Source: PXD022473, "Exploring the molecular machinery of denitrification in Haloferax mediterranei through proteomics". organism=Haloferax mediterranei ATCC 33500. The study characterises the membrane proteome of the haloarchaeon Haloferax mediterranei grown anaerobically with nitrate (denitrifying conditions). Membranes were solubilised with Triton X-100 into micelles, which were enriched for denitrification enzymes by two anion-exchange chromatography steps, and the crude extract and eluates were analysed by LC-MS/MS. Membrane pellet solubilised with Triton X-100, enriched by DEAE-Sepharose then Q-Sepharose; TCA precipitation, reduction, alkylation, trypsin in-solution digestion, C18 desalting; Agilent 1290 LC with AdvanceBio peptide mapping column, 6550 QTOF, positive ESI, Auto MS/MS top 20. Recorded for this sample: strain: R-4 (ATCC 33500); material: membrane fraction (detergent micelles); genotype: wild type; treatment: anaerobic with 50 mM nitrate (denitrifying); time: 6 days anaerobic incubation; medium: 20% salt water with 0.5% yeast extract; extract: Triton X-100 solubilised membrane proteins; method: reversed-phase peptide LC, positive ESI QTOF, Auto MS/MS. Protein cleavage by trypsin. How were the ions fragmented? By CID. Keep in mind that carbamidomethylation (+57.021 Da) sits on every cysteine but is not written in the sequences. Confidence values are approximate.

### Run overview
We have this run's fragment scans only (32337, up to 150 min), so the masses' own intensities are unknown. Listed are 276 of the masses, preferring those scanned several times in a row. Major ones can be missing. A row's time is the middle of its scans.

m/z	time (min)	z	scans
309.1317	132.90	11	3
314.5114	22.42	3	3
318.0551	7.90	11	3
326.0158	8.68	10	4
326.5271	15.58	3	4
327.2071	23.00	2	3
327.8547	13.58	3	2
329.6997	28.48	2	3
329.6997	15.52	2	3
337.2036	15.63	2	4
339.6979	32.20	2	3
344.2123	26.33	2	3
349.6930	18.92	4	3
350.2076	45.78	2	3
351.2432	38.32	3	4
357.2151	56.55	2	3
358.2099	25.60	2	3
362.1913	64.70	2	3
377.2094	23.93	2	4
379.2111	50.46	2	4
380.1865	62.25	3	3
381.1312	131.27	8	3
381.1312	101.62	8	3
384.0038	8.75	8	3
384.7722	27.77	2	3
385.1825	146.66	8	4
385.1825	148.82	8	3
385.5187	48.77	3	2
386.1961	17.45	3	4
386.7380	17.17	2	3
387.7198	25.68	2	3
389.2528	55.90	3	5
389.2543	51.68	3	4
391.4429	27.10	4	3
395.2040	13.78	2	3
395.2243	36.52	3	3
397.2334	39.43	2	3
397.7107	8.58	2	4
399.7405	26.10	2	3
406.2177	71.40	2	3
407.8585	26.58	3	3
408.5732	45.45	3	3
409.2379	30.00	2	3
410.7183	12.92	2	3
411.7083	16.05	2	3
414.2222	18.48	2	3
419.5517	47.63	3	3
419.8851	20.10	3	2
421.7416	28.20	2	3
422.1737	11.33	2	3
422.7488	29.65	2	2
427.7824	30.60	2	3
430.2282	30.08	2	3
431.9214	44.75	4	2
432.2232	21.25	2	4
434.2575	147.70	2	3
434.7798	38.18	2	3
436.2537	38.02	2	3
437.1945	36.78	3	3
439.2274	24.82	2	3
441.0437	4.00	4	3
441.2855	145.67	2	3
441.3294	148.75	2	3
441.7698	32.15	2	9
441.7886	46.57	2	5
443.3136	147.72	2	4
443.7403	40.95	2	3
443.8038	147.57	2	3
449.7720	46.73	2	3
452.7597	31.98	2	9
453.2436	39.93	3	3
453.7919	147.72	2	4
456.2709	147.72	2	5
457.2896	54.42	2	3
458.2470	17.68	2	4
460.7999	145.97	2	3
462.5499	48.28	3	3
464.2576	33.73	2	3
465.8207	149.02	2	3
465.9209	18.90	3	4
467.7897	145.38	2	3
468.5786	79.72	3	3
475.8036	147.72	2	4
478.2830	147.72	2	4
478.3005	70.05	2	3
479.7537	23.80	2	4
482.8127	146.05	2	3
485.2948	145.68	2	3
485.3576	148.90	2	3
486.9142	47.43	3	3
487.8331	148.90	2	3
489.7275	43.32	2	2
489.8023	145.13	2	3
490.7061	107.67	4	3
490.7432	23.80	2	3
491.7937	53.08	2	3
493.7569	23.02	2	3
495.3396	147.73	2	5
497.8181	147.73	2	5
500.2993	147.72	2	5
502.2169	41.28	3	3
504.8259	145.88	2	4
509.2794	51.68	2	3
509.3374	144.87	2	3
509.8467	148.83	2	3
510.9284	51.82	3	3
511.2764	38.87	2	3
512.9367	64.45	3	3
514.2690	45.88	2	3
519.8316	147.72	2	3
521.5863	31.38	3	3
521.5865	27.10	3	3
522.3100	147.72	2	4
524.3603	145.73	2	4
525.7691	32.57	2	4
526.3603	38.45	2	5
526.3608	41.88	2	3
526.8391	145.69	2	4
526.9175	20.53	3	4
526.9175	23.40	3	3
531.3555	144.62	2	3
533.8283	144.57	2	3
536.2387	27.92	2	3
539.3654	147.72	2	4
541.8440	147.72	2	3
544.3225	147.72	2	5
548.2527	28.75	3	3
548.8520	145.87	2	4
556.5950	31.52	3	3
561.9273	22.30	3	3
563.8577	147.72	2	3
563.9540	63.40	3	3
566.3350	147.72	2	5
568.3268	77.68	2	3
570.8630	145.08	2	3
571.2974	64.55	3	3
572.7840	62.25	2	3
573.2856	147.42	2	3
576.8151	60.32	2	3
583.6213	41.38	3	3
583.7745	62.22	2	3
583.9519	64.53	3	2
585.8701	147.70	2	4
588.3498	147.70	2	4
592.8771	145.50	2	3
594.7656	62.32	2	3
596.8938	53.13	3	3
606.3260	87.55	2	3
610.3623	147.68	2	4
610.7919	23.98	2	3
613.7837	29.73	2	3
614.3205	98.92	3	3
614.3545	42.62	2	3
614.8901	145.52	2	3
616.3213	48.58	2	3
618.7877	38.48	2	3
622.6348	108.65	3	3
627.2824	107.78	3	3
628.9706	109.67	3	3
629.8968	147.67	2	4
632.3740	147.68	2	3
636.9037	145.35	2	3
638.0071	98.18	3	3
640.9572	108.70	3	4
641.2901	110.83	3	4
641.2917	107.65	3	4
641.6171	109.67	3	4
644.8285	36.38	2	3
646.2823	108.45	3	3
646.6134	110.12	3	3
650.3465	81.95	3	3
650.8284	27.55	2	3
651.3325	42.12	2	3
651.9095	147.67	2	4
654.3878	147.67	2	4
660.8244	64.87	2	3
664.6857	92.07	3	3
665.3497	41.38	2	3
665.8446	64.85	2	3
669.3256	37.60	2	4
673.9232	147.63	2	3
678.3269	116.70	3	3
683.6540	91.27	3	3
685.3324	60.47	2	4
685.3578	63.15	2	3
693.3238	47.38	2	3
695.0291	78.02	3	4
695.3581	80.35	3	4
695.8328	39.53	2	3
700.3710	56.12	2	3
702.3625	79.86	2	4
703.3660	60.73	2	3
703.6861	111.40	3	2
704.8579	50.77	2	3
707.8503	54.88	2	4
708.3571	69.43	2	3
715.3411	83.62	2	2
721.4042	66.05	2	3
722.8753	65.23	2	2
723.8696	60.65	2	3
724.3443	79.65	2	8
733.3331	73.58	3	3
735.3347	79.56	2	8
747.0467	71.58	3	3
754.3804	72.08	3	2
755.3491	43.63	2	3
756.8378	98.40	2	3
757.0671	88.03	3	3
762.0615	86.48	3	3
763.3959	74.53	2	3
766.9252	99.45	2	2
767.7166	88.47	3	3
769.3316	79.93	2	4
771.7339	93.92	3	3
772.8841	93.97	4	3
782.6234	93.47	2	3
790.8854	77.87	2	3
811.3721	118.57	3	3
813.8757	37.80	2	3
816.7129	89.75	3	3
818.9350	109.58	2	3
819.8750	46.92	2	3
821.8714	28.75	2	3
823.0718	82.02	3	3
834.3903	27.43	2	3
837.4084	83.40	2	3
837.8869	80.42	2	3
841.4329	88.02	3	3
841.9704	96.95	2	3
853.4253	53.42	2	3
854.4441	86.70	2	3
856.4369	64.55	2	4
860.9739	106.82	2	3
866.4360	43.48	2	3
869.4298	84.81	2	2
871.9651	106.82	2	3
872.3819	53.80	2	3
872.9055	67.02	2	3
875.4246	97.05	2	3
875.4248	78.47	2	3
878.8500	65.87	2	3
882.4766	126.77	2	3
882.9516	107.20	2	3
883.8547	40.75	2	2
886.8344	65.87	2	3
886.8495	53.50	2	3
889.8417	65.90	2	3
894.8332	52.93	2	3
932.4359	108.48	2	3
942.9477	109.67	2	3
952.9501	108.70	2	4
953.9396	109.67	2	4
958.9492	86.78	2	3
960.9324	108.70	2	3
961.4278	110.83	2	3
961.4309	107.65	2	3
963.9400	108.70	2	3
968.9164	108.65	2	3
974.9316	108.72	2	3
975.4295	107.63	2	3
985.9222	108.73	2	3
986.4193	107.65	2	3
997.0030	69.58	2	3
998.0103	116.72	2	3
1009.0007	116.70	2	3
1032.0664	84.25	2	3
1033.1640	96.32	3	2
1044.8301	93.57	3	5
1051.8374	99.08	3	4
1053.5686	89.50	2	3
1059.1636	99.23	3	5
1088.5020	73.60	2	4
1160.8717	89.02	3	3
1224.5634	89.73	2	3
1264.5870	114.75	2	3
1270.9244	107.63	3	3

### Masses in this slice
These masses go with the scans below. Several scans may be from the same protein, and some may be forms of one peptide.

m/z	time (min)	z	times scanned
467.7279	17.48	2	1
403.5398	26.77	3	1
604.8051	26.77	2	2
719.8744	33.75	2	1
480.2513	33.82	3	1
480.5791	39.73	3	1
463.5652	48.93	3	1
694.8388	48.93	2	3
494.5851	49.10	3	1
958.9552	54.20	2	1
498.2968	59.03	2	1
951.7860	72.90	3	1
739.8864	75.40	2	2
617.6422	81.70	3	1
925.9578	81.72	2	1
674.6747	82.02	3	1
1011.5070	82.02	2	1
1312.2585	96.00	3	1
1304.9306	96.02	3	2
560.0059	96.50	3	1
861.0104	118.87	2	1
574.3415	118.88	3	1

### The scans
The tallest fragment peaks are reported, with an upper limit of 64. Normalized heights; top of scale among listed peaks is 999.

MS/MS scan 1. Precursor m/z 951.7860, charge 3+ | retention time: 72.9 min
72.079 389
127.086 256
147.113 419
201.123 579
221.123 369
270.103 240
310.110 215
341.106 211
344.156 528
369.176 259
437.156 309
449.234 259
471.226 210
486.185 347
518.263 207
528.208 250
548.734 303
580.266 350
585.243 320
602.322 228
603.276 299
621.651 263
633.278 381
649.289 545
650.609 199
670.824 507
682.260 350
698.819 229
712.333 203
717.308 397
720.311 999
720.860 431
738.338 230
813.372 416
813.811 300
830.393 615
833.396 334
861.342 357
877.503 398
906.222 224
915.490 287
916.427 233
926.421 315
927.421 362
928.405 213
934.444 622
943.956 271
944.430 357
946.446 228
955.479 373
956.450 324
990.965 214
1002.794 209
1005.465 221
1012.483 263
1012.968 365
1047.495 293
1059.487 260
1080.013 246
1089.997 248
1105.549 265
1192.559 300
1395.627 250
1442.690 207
Best match: TVDASENINPGDTVTFSK[Carbamyl]TISDEDVR (0.40)
What each peak is: y4 (518.26) | y5 (633.28) | y6 (720.31) | y7 (833.40) | y8 (934.44) | y9 (1105.55) | y10 (1192.56) | y12++ (720.86) | y17++ (955.48) | y18++ (1012.48) | b2 (201.12) | b7 (717.31) | b8 (830.39) | b9 (944.43) | y8-H2O (916.43) | y12-NH3++ (712.33) | y17-H2O++ (946.45) | b4-H2O (369.18) | b6-H2O (585.24) | b8-NH3 (813.37) | b9-H2O (926.42) | b9-NH3 (927.42) | b14-H2O (1395.63) | immonium V (72.08)

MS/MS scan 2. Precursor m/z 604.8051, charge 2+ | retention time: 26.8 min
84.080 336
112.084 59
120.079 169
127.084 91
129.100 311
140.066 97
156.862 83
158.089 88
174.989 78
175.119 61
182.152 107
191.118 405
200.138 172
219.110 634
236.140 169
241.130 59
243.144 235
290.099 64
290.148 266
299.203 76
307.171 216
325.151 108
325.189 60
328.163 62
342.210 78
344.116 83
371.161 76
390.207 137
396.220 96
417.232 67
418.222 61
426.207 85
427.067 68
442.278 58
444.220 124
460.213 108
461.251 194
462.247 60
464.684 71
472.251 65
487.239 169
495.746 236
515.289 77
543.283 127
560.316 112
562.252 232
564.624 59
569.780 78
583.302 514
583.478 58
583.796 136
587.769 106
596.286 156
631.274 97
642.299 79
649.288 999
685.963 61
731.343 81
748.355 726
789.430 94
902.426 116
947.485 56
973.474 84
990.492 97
Best match: AFAK[Carbamyl]VSGDTNR (0.90)
What each peak is: y1 (175.12) | y3 (390.21) | y5 (562.25) | y6 (649.29) | y6++ (325.15) | y7 (748.36) | y9 (990.49) | y9++ (495.75) | b2 (219.11) | b3 (290.15) | b4 (461.25) | b5 (560.32) | y6-H2O (631.27) | y7-NH3 (731.34) | y9-NH3 (973.47) | y9-NH3++ (487.24) | b4-NH3 (444.22) | b5-NH3 (543.28) | b9-H2O (902.43) | a2 (191.12) | precursor-NH3++ (596.29) | int. AK[Carbamyl] (243.14) | int. AK[Carbamyl]V (342.21) | immonium F (120.08)

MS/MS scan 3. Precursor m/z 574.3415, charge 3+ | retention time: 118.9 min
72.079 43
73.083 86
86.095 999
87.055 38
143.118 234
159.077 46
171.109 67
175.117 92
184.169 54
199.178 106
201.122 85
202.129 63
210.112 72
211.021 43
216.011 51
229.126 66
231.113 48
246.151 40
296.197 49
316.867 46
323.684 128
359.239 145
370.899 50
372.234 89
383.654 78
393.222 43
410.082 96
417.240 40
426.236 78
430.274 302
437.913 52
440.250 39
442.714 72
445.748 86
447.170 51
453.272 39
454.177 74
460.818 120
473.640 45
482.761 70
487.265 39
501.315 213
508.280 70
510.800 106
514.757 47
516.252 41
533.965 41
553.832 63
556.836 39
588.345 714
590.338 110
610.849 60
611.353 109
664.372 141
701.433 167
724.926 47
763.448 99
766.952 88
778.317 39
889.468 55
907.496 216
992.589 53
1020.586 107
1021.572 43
Best match: [Carbamyl]-IVHGTLVSGLISAALAR (0.75)
What each peak is: y1 (175.12) | y3 (359.24) | y4 (430.27) | y5 (501.32) | y6 (588.35) | y7 (701.43) | b3 (393.22) | b6 (664.37) | b7 (763.45) | b9 (907.50) | b10 (1020.59) | b10++ (510.80) | b12++ (610.85) | y2-NH3 (229.13) | y15-NH3++ (724.93) | b6-H2O++ (323.68) | a10 (992.59) | int. GT (159.08) | int. IS (201.12) | immonium V (72.08) | immonium L/I (86.10)

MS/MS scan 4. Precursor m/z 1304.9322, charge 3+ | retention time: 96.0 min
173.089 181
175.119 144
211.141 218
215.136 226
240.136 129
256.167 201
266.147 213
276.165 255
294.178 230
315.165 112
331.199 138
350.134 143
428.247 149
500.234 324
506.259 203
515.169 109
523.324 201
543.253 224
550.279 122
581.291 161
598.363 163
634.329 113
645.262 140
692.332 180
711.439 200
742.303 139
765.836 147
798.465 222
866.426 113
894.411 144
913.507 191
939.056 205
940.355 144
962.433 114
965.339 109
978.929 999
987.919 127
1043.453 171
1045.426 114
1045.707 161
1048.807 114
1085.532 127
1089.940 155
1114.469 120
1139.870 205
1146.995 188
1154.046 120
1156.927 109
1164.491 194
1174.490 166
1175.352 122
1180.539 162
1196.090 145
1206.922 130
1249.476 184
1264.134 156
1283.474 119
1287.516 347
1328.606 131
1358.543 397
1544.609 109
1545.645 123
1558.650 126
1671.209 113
Best match: ATLAALGLSDGDQSGEVELEPSVESVAYDDSDWTETR (0.90)
What each peak is: y1 (175.12) | y2 (276.17) | y4 (506.26) | y5 (692.33) | y7 (894.41) | y10 (1287.52) | y11 (1358.54) | y17++ (978.93) | y18++ (1043.45) | y20++ (1164.49) | b5 (428.25) | b7 (598.36) | b8 (711.44) | b9 (798.47) | b10 (913.51) | b12 (1085.53) | b6-H2O (523.32) | int. LAA (256.17) | int. AYD (350.13) | int. PSVES (500.23)

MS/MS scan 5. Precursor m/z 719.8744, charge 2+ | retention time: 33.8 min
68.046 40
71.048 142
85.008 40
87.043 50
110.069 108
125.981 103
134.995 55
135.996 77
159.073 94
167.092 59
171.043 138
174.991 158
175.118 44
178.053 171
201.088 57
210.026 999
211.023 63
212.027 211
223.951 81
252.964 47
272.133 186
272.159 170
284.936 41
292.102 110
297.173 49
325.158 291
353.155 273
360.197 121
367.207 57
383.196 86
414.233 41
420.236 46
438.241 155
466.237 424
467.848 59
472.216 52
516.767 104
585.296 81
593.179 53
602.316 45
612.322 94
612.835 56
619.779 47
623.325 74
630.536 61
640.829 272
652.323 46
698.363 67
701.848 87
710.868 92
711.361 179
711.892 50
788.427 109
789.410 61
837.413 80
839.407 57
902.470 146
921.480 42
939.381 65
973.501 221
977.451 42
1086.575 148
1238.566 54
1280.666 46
Best match: ASGHLANSVLEANR (0.99)
What each peak is: y1 (175.12) | y3 (360.20) | y5 (602.32) | y7 (788.43) | y8 (902.47) | y9 (973.50) | y10 (1086.58) | y11++ (612.32) | y12 (1280.67) | y12++ (640.83) | b2 (159.07) | b4 (353.16) | b5 (466.24) | b9 (837.41) | y2-NH3 (272.13) | y4-NH3 (472.22) | y5-NH3 (585.30) | a4 (325.16) | a5 (438.24) | precursor-H2O++ (710.87) | precursor-NH3++ (711.36) | int. NSVL (414.23) | immonium H (110.07)

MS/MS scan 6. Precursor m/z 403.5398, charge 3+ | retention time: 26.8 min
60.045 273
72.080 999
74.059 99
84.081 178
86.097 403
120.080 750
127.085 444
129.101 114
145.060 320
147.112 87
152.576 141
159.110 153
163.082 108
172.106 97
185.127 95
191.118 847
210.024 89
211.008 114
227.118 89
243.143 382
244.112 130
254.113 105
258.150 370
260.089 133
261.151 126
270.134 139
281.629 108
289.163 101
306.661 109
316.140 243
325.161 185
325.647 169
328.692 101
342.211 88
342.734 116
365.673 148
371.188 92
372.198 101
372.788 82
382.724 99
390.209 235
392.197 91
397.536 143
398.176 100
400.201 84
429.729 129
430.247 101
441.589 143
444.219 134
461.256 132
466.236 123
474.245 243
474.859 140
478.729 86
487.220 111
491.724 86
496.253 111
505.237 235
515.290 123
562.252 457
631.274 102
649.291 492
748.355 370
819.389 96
The same neutral mass as scan 2, at another charge and at about the same time. A modification may sit on another residue here, which would move the fragments between the two sites. Recurring here: scan 2's b4, y3, y5, y6 and y7.
Best match: [Carbamyl]-AFAKVSGDTNR (0.55); AFAK[Carbamyl]VSGDTNR (0.30)
What each peak is (first sequence): y2 (289.16) | y3 (390.21) | y4 (505.24) | y5 (562.25) | y5++ (281.63) | y6 (649.29) | y7 (748.36) | y9++ (474.25) | b4 (461.26) | b8 (819.39) | y3-H2O (372.20) | y4-H2O (487.22) | y6-H2O (631.27) | y6-H2O++ (316.14) | y7-H2O++ (365.67) | y8-H2O++ (429.73) | b2-H2O (244.11) | b4-NH3 (444.22) | precursor-H2O+++ (397.54) | int. SG (145.06) | int. SGD (260.09) | immonium S (60.05) | immonium V (72.08) | immonium T (74.06) | immonium K-NH3 (84.08) | immonium F (120.08)

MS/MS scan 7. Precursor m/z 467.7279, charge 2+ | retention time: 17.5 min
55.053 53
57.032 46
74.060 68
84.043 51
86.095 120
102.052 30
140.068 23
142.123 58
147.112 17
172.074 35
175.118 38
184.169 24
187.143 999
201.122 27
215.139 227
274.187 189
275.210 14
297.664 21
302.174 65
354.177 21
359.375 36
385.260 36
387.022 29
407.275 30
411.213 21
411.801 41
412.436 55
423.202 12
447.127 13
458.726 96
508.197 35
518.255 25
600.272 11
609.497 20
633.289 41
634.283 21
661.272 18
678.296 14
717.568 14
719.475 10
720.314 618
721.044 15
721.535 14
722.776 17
Best match: TISDEDVR (0.98)
What each peak is: y1 (175.12) | y2 (274.19) | y4 (518.26) | y5 (633.29) | y6 (720.31) | b2 (215.14) | b3 (302.17) | b6 (661.27) | a1 (74.06) | a2 (187.14) | precursor-H2O++ (458.73) | int. IS (201.12) | immonium E-H2O (84.04) | immonium L/I (86.10)

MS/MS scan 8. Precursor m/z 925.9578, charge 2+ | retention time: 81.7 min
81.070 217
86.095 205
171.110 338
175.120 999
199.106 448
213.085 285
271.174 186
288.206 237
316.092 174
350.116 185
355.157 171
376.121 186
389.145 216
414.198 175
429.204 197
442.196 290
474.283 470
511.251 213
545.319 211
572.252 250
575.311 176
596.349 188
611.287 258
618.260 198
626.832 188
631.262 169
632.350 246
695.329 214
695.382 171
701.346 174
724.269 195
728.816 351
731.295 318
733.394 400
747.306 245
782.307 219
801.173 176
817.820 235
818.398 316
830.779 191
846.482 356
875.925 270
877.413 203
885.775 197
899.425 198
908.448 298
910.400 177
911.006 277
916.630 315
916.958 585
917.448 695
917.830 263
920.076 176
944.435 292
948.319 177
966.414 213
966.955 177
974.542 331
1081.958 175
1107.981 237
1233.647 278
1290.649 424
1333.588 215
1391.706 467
Best match: TPSSSTGMQQLTSAWLR (0.99)
What each peak is: y1 (175.12) | y2 (288.21) | y3 (474.28) | y4 (545.32) | y5 (632.35) | y6 (733.39) | y7 (846.48) | y8 (974.54) | y10 (1233.65) | y11 (1290.65) | y12 (1391.71) | b2 (199.11) | y2-NH3 (271.17) | y15-NH3++ (818.40) | b4-H2O (355.16) | b5-H2O (442.20) | b8-H2O (731.30) | a2 (171.11) | precursor-H2O++ (916.96) | precursor-NH3++ (917.45) | immonium L/I (86.10)

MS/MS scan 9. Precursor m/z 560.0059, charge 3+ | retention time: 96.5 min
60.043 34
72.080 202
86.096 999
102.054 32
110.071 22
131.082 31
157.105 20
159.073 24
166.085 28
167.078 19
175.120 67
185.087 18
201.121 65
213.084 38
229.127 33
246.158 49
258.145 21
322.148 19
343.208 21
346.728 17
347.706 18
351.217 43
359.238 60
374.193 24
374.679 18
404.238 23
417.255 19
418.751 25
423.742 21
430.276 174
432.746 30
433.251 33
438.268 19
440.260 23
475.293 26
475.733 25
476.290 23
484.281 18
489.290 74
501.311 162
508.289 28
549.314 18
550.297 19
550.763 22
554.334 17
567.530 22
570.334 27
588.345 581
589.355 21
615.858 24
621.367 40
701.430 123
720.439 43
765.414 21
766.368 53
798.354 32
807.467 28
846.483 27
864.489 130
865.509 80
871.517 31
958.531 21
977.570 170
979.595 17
Best match: IVHGTLVSGLISAALAR (0.99)
What each peak is: y1 (175.12) | y2 (246.16) | y3 (359.24) | y4 (430.28) | y5 (501.31) | y6 (588.35) | y7 (701.43) | y7++ (351.22) | b5 (508.29) | b6 (621.37) | b7 (720.44) | b8 (807.47) | b8++ (404.24) | b9 (864.49) | b9++ (432.75) | b10 (977.57) | b10++ (489.29) | b12++ (589.36) | y2-NH3 (229.13) | y5-NH3 (484.28) | y6-H2O (570.33) | b9-H2O (846.48) | b9-H2O++ (423.74) | b13-H2O++ (615.86) | precursor-NH3+++ (554.33) | int. IS (201.12) | int. SGL (258.15) | immonium S (60.04) | immonium V (72.08) | immonium L/I (86.10) | immonium H (110.07) | b9++ 13C (433.25)

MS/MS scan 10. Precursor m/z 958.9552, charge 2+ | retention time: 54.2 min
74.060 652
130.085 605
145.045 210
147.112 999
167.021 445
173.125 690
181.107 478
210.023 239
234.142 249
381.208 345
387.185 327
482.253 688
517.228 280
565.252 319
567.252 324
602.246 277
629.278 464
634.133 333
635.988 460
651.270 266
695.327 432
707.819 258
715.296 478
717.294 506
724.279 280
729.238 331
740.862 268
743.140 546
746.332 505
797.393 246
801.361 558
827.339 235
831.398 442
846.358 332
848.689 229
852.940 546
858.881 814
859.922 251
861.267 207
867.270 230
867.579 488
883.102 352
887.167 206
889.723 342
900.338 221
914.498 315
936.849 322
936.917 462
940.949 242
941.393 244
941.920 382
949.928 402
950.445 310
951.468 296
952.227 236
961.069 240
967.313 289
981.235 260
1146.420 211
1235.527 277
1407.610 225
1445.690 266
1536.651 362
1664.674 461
Best match: none found

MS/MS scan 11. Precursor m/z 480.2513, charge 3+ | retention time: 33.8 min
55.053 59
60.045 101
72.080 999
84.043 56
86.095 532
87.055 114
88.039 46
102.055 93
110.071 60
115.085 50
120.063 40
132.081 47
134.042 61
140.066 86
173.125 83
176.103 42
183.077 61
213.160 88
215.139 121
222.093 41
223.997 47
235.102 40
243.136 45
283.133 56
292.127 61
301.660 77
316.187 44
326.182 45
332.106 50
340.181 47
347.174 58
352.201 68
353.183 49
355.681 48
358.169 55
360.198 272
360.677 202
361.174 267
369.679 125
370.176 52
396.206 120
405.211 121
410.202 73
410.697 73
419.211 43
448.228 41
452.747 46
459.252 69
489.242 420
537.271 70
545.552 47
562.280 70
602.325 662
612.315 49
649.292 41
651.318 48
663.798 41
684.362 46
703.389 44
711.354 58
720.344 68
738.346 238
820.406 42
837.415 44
Same neutral mass as scan 5, at another charge and at about the same time. Recurring here: scan 5's b9, y3 and y5.
Best match: ASGHLANSVLEANR (0.99)
What each peak is: y3 (360.20) | y4 (489.24) | y5 (602.33) | y13++ (684.36) | b6 (537.27) | b7 (651.32) | b8 (738.35) | b8++ (369.68) | b9 (837.42) | b9++ (419.21) | b5-H2O (448.23) | b8-H2O (720.34) | b8-H2O++ (360.68) | b8-NH3++ (361.17) | b9-NH3 (820.41) | b9-H2O++ (410.20) | b9-NH3++ (410.70) | int. VL (213.16) | immonium S (60.05) | immonium V (72.08) | immonium E-H2O (84.04) | immonium L/I (86.10) | immonium N (87.06) | immonium E (102.06) | immonium H (110.07)

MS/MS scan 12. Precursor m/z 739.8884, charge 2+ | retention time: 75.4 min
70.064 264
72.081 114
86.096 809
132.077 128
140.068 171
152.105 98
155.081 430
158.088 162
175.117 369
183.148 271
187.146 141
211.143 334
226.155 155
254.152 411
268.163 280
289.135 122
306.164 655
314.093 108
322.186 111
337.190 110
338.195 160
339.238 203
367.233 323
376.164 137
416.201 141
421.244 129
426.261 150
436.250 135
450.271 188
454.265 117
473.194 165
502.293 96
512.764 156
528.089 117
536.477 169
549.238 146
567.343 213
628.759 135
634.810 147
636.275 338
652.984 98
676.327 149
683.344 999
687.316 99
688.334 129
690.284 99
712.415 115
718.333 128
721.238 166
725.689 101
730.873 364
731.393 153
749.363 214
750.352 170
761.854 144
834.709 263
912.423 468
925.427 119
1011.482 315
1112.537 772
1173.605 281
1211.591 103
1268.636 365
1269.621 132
Best match: LPGVTVYLSQDMR (0.99)
What each peak is: y1 (175.12) | y2 (306.16) | y4 (549.24) | y5 (636.28) | y6 (749.36) | y7 (912.42) | y8 (1011.48) | y9 (1112.54) | y10 (1211.59) | y11 (1268.64) | y11++ (634.81) | y12++ (683.34) | b2 (211.14) | b3 (268.16) | b4 (367.23) | b6 (567.34) | b11 (1173.61) | y2-NH3 (289.14) | b5-H2O (450.27) | b7-H2O (712.42) | a2 (183.15) | a4 (339.24) | precursor-H2O++ (730.87) | int. PG (155.08) | int. PGVTV (454.27) | immonium P (70.06) | immonium V (72.08) | immonium L/I (86.10)

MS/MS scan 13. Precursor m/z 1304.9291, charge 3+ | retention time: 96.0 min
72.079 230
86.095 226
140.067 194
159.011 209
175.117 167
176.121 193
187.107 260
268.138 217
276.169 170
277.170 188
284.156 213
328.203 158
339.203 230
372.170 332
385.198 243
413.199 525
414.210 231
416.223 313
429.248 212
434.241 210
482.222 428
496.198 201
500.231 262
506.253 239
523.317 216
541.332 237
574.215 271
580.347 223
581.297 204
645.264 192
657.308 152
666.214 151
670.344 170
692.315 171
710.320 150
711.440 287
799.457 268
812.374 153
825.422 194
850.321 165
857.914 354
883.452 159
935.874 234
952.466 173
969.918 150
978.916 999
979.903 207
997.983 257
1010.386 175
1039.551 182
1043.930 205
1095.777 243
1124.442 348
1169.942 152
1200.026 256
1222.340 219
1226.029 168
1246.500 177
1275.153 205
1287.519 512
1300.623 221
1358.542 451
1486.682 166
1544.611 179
The same precursor as scan 4 and at about the same time. The peaks in common include that scan's b8, y1, y2, y4, y10, y11 and y17++.
Best match: ATLAALGLSDGDQSGEVELEPSVESVAYDDSDWTETR (0.90)
What each peak is: y1 (175.12) | y2 (276.17) | y4 (506.25) | y9 (1124.44) | y10 (1287.52) | y11 (1358.54) | y13 (1544.61) | y17++ (978.92) | b6 (541.33) | b8 (711.44) | b14 (1300.62) | b16 (1486.68) | y8-H2O++ (496.20) | y17-H2O++ (969.92) | b4-H2O (339.20) | b6-H2O (523.32) | b7-H2O (580.35) | int. PSV (284.16) | int. EPSV (413.20) | int. PSVES (500.23) | immonium V (72.08) | immonium L/I (86.10)

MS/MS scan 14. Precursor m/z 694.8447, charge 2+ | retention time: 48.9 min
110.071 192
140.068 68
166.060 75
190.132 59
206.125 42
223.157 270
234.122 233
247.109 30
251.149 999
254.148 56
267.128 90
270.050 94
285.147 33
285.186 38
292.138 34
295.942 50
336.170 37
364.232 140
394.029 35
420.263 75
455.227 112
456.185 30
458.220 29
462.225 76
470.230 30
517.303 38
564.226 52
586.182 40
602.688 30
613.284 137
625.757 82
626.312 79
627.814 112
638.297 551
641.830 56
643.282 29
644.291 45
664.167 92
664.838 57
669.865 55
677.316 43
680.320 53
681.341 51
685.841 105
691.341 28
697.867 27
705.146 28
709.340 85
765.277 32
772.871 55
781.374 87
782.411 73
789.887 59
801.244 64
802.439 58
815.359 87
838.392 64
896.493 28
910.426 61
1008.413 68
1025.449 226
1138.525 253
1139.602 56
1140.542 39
Best match: LHLDETFAEGTR (0.99)
What each peak is: y4 (462.23) | y6 (680.32) | y7 (781.37) | y8 (910.43) | y9 (1025.45) | y10 (1138.53) | y11++ (638.30) | b2 (251.15) | b3 (364.23) | b6 (709.34) | y9-NH3 (1008.41) | b6-H2O (691.34) | b7-H2O (838.39) | b8-H2O++ (455.23) | a2 (223.16) | precursor-H2O++ (685.84) | immonium H (110.07)

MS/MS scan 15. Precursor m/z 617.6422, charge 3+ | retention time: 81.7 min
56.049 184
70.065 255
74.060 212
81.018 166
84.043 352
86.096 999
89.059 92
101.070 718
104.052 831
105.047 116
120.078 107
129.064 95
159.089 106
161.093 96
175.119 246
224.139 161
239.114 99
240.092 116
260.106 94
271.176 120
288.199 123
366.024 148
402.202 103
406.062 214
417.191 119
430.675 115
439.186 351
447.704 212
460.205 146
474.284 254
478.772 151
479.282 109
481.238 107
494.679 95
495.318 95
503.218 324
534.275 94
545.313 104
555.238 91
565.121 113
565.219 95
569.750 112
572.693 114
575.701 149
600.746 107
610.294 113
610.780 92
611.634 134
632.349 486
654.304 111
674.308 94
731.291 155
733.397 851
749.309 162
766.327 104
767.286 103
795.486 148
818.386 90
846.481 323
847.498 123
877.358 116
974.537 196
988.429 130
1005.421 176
Same neutral mass as scan 8, at another charge and at about the same time. The peaks in common include that scan's y1, y2, y3, y4, y5, y6, y7 and y8.
Best match: TPSSSTGMQQLTSAWLR (0.99)
What each peak is: y1 (175.12) | y2 (288.20) | y3 (474.28) | y4 (545.31) | y5 (632.35) | y6 (733.40) | y7 (846.48) | y8 (974.54) | b5 (460.21) | b8 (749.31) | b9 (877.36) | b10 (1005.42) | y2-NH3 (271.18) | y8-H2O++ (478.77) | y15-NH3++ (818.39) | b8-H2O (731.29) | a1 (74.06) | precursor-H2O+++ (611.63) | int. MQ (260.11) | immonium P (70.07) | immonium Q-NH3 (84.04) | immonium L/I (86.10) | immonium Q (101.07) | immonium M (104.05)

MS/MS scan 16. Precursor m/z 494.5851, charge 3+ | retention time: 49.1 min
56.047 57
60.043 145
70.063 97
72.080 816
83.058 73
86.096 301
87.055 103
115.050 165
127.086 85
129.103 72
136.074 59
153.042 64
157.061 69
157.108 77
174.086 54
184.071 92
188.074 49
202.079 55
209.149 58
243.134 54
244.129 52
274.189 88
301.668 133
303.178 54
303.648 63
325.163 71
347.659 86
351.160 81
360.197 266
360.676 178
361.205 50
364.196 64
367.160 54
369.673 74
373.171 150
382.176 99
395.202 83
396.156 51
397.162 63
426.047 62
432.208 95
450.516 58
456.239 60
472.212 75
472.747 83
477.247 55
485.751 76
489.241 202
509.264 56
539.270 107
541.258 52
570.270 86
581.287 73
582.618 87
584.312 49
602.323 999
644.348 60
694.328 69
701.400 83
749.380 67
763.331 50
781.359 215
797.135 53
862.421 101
Compared with scan 5, the neutral mass is about 43.00 Da heavier. The peaks in common include scan 5's y3 and y5. Moved by the same mass: that scan's b2 to 202.08, b4 to 396.16.
Best match: [Carbamyl]-ASGHLANSVLEANR (0.85)
What each peak is: y3 (360.20) | y4 (489.24) | y5 (602.32) | y5++ (301.67) | y6 (701.40) | b1 (115.05) | b2 (202.08) | b4 (396.16) | b7 (694.33) | b8 (781.36) | y1-H2O (157.11) | y4-NH3 (472.21) | y5-H2O (584.31) | b2-H2O (184.07) | b8-H2O++ (382.18) | b9-H2O (862.42) | b9-NH3++ (432.21) | a1 (87.06) | a2 (174.09) | int. LE (243.13) | int. SGHL (395.20) | immonium V (72.08) | immonium L/I (86.10)

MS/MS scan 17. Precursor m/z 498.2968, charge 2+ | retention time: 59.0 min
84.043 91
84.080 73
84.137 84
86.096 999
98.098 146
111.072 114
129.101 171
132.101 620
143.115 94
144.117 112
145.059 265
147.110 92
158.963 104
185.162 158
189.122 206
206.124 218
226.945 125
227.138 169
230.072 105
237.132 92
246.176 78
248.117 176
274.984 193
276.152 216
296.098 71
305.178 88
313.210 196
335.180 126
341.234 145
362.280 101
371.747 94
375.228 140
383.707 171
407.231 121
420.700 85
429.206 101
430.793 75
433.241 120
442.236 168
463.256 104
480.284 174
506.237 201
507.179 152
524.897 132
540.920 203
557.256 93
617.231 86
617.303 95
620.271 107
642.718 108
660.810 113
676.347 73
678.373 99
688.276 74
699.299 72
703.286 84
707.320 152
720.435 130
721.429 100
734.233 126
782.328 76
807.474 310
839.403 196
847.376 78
Best match: IVHGTLVSGL (0.45)
What each peak is: y1 (132.10) | y2 (189.12) | y3 (276.15) | y4 (375.23) | b4 (407.23) | b7 (720.44) | b8 (807.47) | a2 (185.16) | immonium L/I (86.10)

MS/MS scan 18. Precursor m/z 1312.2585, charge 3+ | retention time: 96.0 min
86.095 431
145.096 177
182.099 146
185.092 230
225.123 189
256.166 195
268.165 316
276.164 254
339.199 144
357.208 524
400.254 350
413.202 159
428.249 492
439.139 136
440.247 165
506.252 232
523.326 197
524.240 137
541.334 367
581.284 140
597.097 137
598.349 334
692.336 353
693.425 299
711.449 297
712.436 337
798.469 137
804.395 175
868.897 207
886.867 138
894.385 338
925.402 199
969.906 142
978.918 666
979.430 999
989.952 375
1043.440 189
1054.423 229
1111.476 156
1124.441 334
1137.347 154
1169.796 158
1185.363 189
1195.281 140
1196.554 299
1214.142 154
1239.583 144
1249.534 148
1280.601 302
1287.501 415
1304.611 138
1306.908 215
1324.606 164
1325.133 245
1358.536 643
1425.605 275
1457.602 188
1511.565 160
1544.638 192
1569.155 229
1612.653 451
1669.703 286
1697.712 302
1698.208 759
Compared with scan 4, this peptide measures about 21.98 Da heavier. Shared peaks include that scan's b9, y2, y4, y5, y10, y11, y17++ and y18++.
Best match: ATLAALGLSDGDQSGEVELEPSVESVAYDDSDWTETR, carrying a sodium ion in place of a proton (+21.982 Da) at an undetermined site (0.90)
What each peak is: y2 (276.16) | y4 (506.25) | y5 (692.34) | y7 (894.39) | y9 (1124.44) | y10 (1287.50) | y11 (1358.54) | y12 (1457.60) | y13 (1544.64) | y15++ (886.87) | y17++ (978.92) | y18++ (1043.44) | y25++ (1425.61) | y28++ (1569.16) | y29++ (1612.65) | y31++ (1697.71) | b4 (357.21) | b5 (428.25) | b6 (541.33) | b7 (598.35) | b9 (798.47) | y17-H2O++ (969.91) | b3-H2O (268.17) | b4-H2O (339.20) | b6-H2O (523.33) | b8-H2O (693.43) | b13-NH3 (1196.55) | a2 (145.10) | a5 (400.25) | int. PS (185.09) | int. LAA (256.17) | int. EPSV (413.20) | immonium L/I (86.10) | y31++ 13C (1698.21)

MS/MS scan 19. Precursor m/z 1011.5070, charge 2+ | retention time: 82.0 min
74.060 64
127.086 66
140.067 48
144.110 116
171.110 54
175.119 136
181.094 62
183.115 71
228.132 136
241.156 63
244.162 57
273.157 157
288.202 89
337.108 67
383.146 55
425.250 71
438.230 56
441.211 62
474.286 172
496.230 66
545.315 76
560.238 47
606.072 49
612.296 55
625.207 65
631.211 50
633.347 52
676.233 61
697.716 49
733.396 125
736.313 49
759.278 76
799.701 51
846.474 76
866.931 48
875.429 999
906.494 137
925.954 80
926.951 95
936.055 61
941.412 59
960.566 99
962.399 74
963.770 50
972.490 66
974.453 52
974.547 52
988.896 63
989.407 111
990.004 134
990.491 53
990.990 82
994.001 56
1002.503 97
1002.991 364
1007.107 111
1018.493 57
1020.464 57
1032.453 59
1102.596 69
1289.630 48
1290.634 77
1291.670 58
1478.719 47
Relative to scan 15, the neutral mass is about 171.09 Da heavier. Shared peaks include that scan's y1, y2, y3, y4, y6, y7 and y8.
Best match: K[Carbamyl]TPSSSTGMQQLTSAWLR (0.85); [Carbamyl]-KTPSSSTGMQQLTSAWLR (0.05)
What each peak is (first sequence): y1 (175.12) | y2 (288.20) | y3 (474.29) | y4 (545.32) | y6 (733.40) | y7 (846.47) | y8 (974.55) | y9 (1102.60) | y13 (1478.72) | y16++ (875.43) | y17++ (925.95) | b2 (273.16) | b12 (1289.63) | y16-NH3++ (866.93) | a1 (144.11) | precursor-H2O++ (1002.50) | precursor-NH3++ (1002.99) | immonium T (74.06)

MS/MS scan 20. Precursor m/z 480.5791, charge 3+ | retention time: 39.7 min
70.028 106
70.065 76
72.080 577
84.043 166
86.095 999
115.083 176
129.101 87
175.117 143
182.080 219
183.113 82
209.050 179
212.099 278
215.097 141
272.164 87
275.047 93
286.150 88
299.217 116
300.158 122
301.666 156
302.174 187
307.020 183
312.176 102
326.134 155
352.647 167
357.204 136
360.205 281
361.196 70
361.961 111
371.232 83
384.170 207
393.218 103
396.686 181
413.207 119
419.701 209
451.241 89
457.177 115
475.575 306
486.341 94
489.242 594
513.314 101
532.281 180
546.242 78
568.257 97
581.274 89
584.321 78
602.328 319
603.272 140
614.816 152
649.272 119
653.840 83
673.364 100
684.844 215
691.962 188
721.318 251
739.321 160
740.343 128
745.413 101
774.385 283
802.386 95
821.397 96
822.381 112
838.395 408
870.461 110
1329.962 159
Relative to scan 5, the neutral mass is about 0.98 Da heavier. Shared peaks include scan 5's y1, y3 and y5. Shifted by that mass: scan 5's b9 to 838.40.
Best match: ASGHLAN[Deamidated]SVLEANR (0.55)
What each peak is: y1 (175.12) | y3 (360.21) | y4 (489.24) | y5 (602.33) | y5++ (301.67) | y13++ (684.84) | b9 (838.40) | b9++ (419.70) | y5-H2O (584.32) | b8-H2O (721.32) | immonium V (72.08) | immonium L/I (86.10)

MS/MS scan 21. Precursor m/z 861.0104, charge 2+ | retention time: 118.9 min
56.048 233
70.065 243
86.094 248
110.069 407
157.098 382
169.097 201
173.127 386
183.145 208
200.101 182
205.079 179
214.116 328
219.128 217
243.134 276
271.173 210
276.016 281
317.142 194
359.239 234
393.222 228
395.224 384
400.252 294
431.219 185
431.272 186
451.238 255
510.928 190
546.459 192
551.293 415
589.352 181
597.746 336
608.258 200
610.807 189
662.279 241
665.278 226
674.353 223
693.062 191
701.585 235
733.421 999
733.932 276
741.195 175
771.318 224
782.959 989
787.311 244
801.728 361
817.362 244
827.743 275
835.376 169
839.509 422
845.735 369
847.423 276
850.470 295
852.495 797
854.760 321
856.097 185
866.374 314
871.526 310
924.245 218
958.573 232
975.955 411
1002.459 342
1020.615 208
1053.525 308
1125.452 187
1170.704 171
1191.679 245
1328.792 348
Best match: [Carbamyl]-IVHGTLVSGLISAALAR (0.30)
What each peak is: y3 (359.24) | y9 (871.53) | y10 (958.57) | y12 (1170.70) | y14 (1328.79) | y15++ (733.42) | y16++ (782.96) | b1 (157.10) | b3 (393.22) | b5 (551.29) | b8 (850.47) | precursor-NH3++ (852.50) | immonium L/I (86.09) | immonium H (110.07)

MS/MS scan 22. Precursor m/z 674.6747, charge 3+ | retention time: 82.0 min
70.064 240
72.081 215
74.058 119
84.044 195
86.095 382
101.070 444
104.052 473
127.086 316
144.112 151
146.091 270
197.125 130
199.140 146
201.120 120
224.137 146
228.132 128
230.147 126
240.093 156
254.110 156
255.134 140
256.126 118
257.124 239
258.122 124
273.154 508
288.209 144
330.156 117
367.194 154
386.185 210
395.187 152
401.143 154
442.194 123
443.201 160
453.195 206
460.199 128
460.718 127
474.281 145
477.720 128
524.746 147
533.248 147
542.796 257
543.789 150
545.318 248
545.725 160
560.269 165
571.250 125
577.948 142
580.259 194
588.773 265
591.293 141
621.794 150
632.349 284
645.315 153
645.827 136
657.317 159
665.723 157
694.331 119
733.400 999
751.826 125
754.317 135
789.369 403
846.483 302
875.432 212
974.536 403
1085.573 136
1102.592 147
The same neutral mass as scan 19, at another charge and at about the same time. Shared peaks include scan 19's y2, y3, y4, y6, y7, y8, y9 and y16++.
Best match: K[Carbamyl]TPSSSTGMQQLTSAWLR (0.55); [Carbamyl]-KTPSSSTGMQQLTSAWLR (0.30)
What each peak is (first sequence): y2 (288.21) | y3 (474.28) | y4 (545.32) | y5 (632.35) | y6 (733.40) | y7 (846.48) | y8 (974.54) | y9 (1102.59) | y11++ (645.83) | y16++ (875.43) | b2 (273.15) | b8 (789.37) | b8++ (395.19) | b9++ (460.72) | b10++ (524.75) | b11++ (588.77) | b12++ (645.32) | y9-NH3 (1085.57) | y9-H2O++ (542.80) | b2-NH3 (256.13) | b8-H2O++ (386.19) | b11-NH3++ (580.26) | a1 (144.11) | int. QQ (257.12) | int. AW (258.12) | immonium P (70.06) | immonium Q-NH3 (84.04) | immonium L/I (86.10) | immonium Q (101.07) | immonium M (104.05)

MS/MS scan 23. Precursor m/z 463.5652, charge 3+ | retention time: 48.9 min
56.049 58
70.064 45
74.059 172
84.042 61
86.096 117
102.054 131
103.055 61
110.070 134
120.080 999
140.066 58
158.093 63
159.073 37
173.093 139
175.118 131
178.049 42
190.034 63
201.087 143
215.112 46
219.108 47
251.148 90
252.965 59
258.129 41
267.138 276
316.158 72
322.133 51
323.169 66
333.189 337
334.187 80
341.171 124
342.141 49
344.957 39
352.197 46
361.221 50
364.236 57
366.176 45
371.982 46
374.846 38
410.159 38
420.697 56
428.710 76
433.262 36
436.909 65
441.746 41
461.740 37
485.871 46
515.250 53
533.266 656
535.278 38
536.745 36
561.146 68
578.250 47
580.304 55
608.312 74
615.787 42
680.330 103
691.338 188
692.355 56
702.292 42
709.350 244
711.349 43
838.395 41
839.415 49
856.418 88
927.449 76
The same neutral mass as scan 14, in a different charge state and at about the same time. Shared peaks include scan 14's b2, b3, b6 and y6.
Best match: LHLDETFAEGTR (0.99)
What each peak is: y1 (175.12) | y3 (333.19) | y5 (533.27) | y5++ (267.14) | y6 (680.33) | b2 (251.15) | b3 (364.24) | b5 (608.31) | b6 (709.35) | b7 (856.42) | b7++ (428.71) | b8 (927.45) | y1-NH3 (158.09) | y3-NH3 (316.16) | y5-H2O (515.25) | y5-H2O++ (258.13) | b6-H2O (691.34) | b7-H2O (838.40) | a5 (580.30) | int. AE-CO (173.09) | int. AE (201.09) | int. HLD (366.18) | immonium T (74.06) | immonium L/I (86.10) | immonium E (102.05) | immonium H (110.07) | immonium F (120.08)

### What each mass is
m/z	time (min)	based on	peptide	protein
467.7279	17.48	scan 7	TISDEDVR	maoC
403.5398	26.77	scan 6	[Carbamyl]-AFAKVSGDTNR (site uncertain)	maoC
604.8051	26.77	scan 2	AFAK[Carbamyl]VSGDTNR	maoC
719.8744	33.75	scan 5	ASGHLANSVLEANR	maoC
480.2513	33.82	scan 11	ASGHLANSVLEANR	maoC
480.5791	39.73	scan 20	ASGHLAN[Deamidated]SVLEANR (uncertain)	maoC, if the peptide is right
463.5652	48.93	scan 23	LHLDETFAEGTR	maoC
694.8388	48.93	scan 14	LHLDETFAEGTR	maoC
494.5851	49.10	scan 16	[Carbamyl]-ASGHLANSVLEANR	maoC
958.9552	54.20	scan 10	unlabelled	-
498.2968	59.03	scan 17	IVHGTLVSGL (only a guess)	maoC, if the peptide is right
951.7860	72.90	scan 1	TVDASENINPGDTVTFSK[Carbamyl]TISDEDVR (only a guess)	maoC, if the peptide is right
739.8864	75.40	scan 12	LPGVTVYLSQDMR	maoC
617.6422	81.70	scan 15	TPSSSTGMQQLTSAWLR	maoC
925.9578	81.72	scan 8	TPSSSTGMQQLTSAWLR	maoC
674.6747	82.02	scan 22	K[Carbamyl]TPSSSTGMQQLTSAWLR (site uncertain)	maoC
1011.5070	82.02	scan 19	K[Carbamyl]TPSSSTGMQQLTSAWLR (site uncertain)	maoC
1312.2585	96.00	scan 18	ATLAALGLSDGDQSGEVELEPSVESVAYDDSDWTETR with a sodium ion in place of a proton (+21.982 Da) (unlocalised)	maoC
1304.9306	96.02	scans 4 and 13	ATLAALGLSDGDQSGEVELEPSVESVAYDDSDWTETR	maoC
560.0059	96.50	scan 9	IVHGTLVSGLISAALAR	maoC
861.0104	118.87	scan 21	[Carbamyl]-IVHGTLVSGLISAALAR (only a guess)	maoC, if the peptide is right
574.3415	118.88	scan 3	[Carbamyl]-IVHGTLVSGLISAALAR (uncertain)	maoC, if the peptide is right

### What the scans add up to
- Scans 2, 4, 5, 6, 7, 8, 9, 11, 12, 13, 14, 15, 16, 18, 19, 22 and 23: 9 peptides of Enoyl-CoA hydratase (maoC, I3R9Z0). These scans cover residues 11-79, 98-128 and 133-162 of its 219 residues. Scans 1, 3, 17, 20 and 21 may belong here too.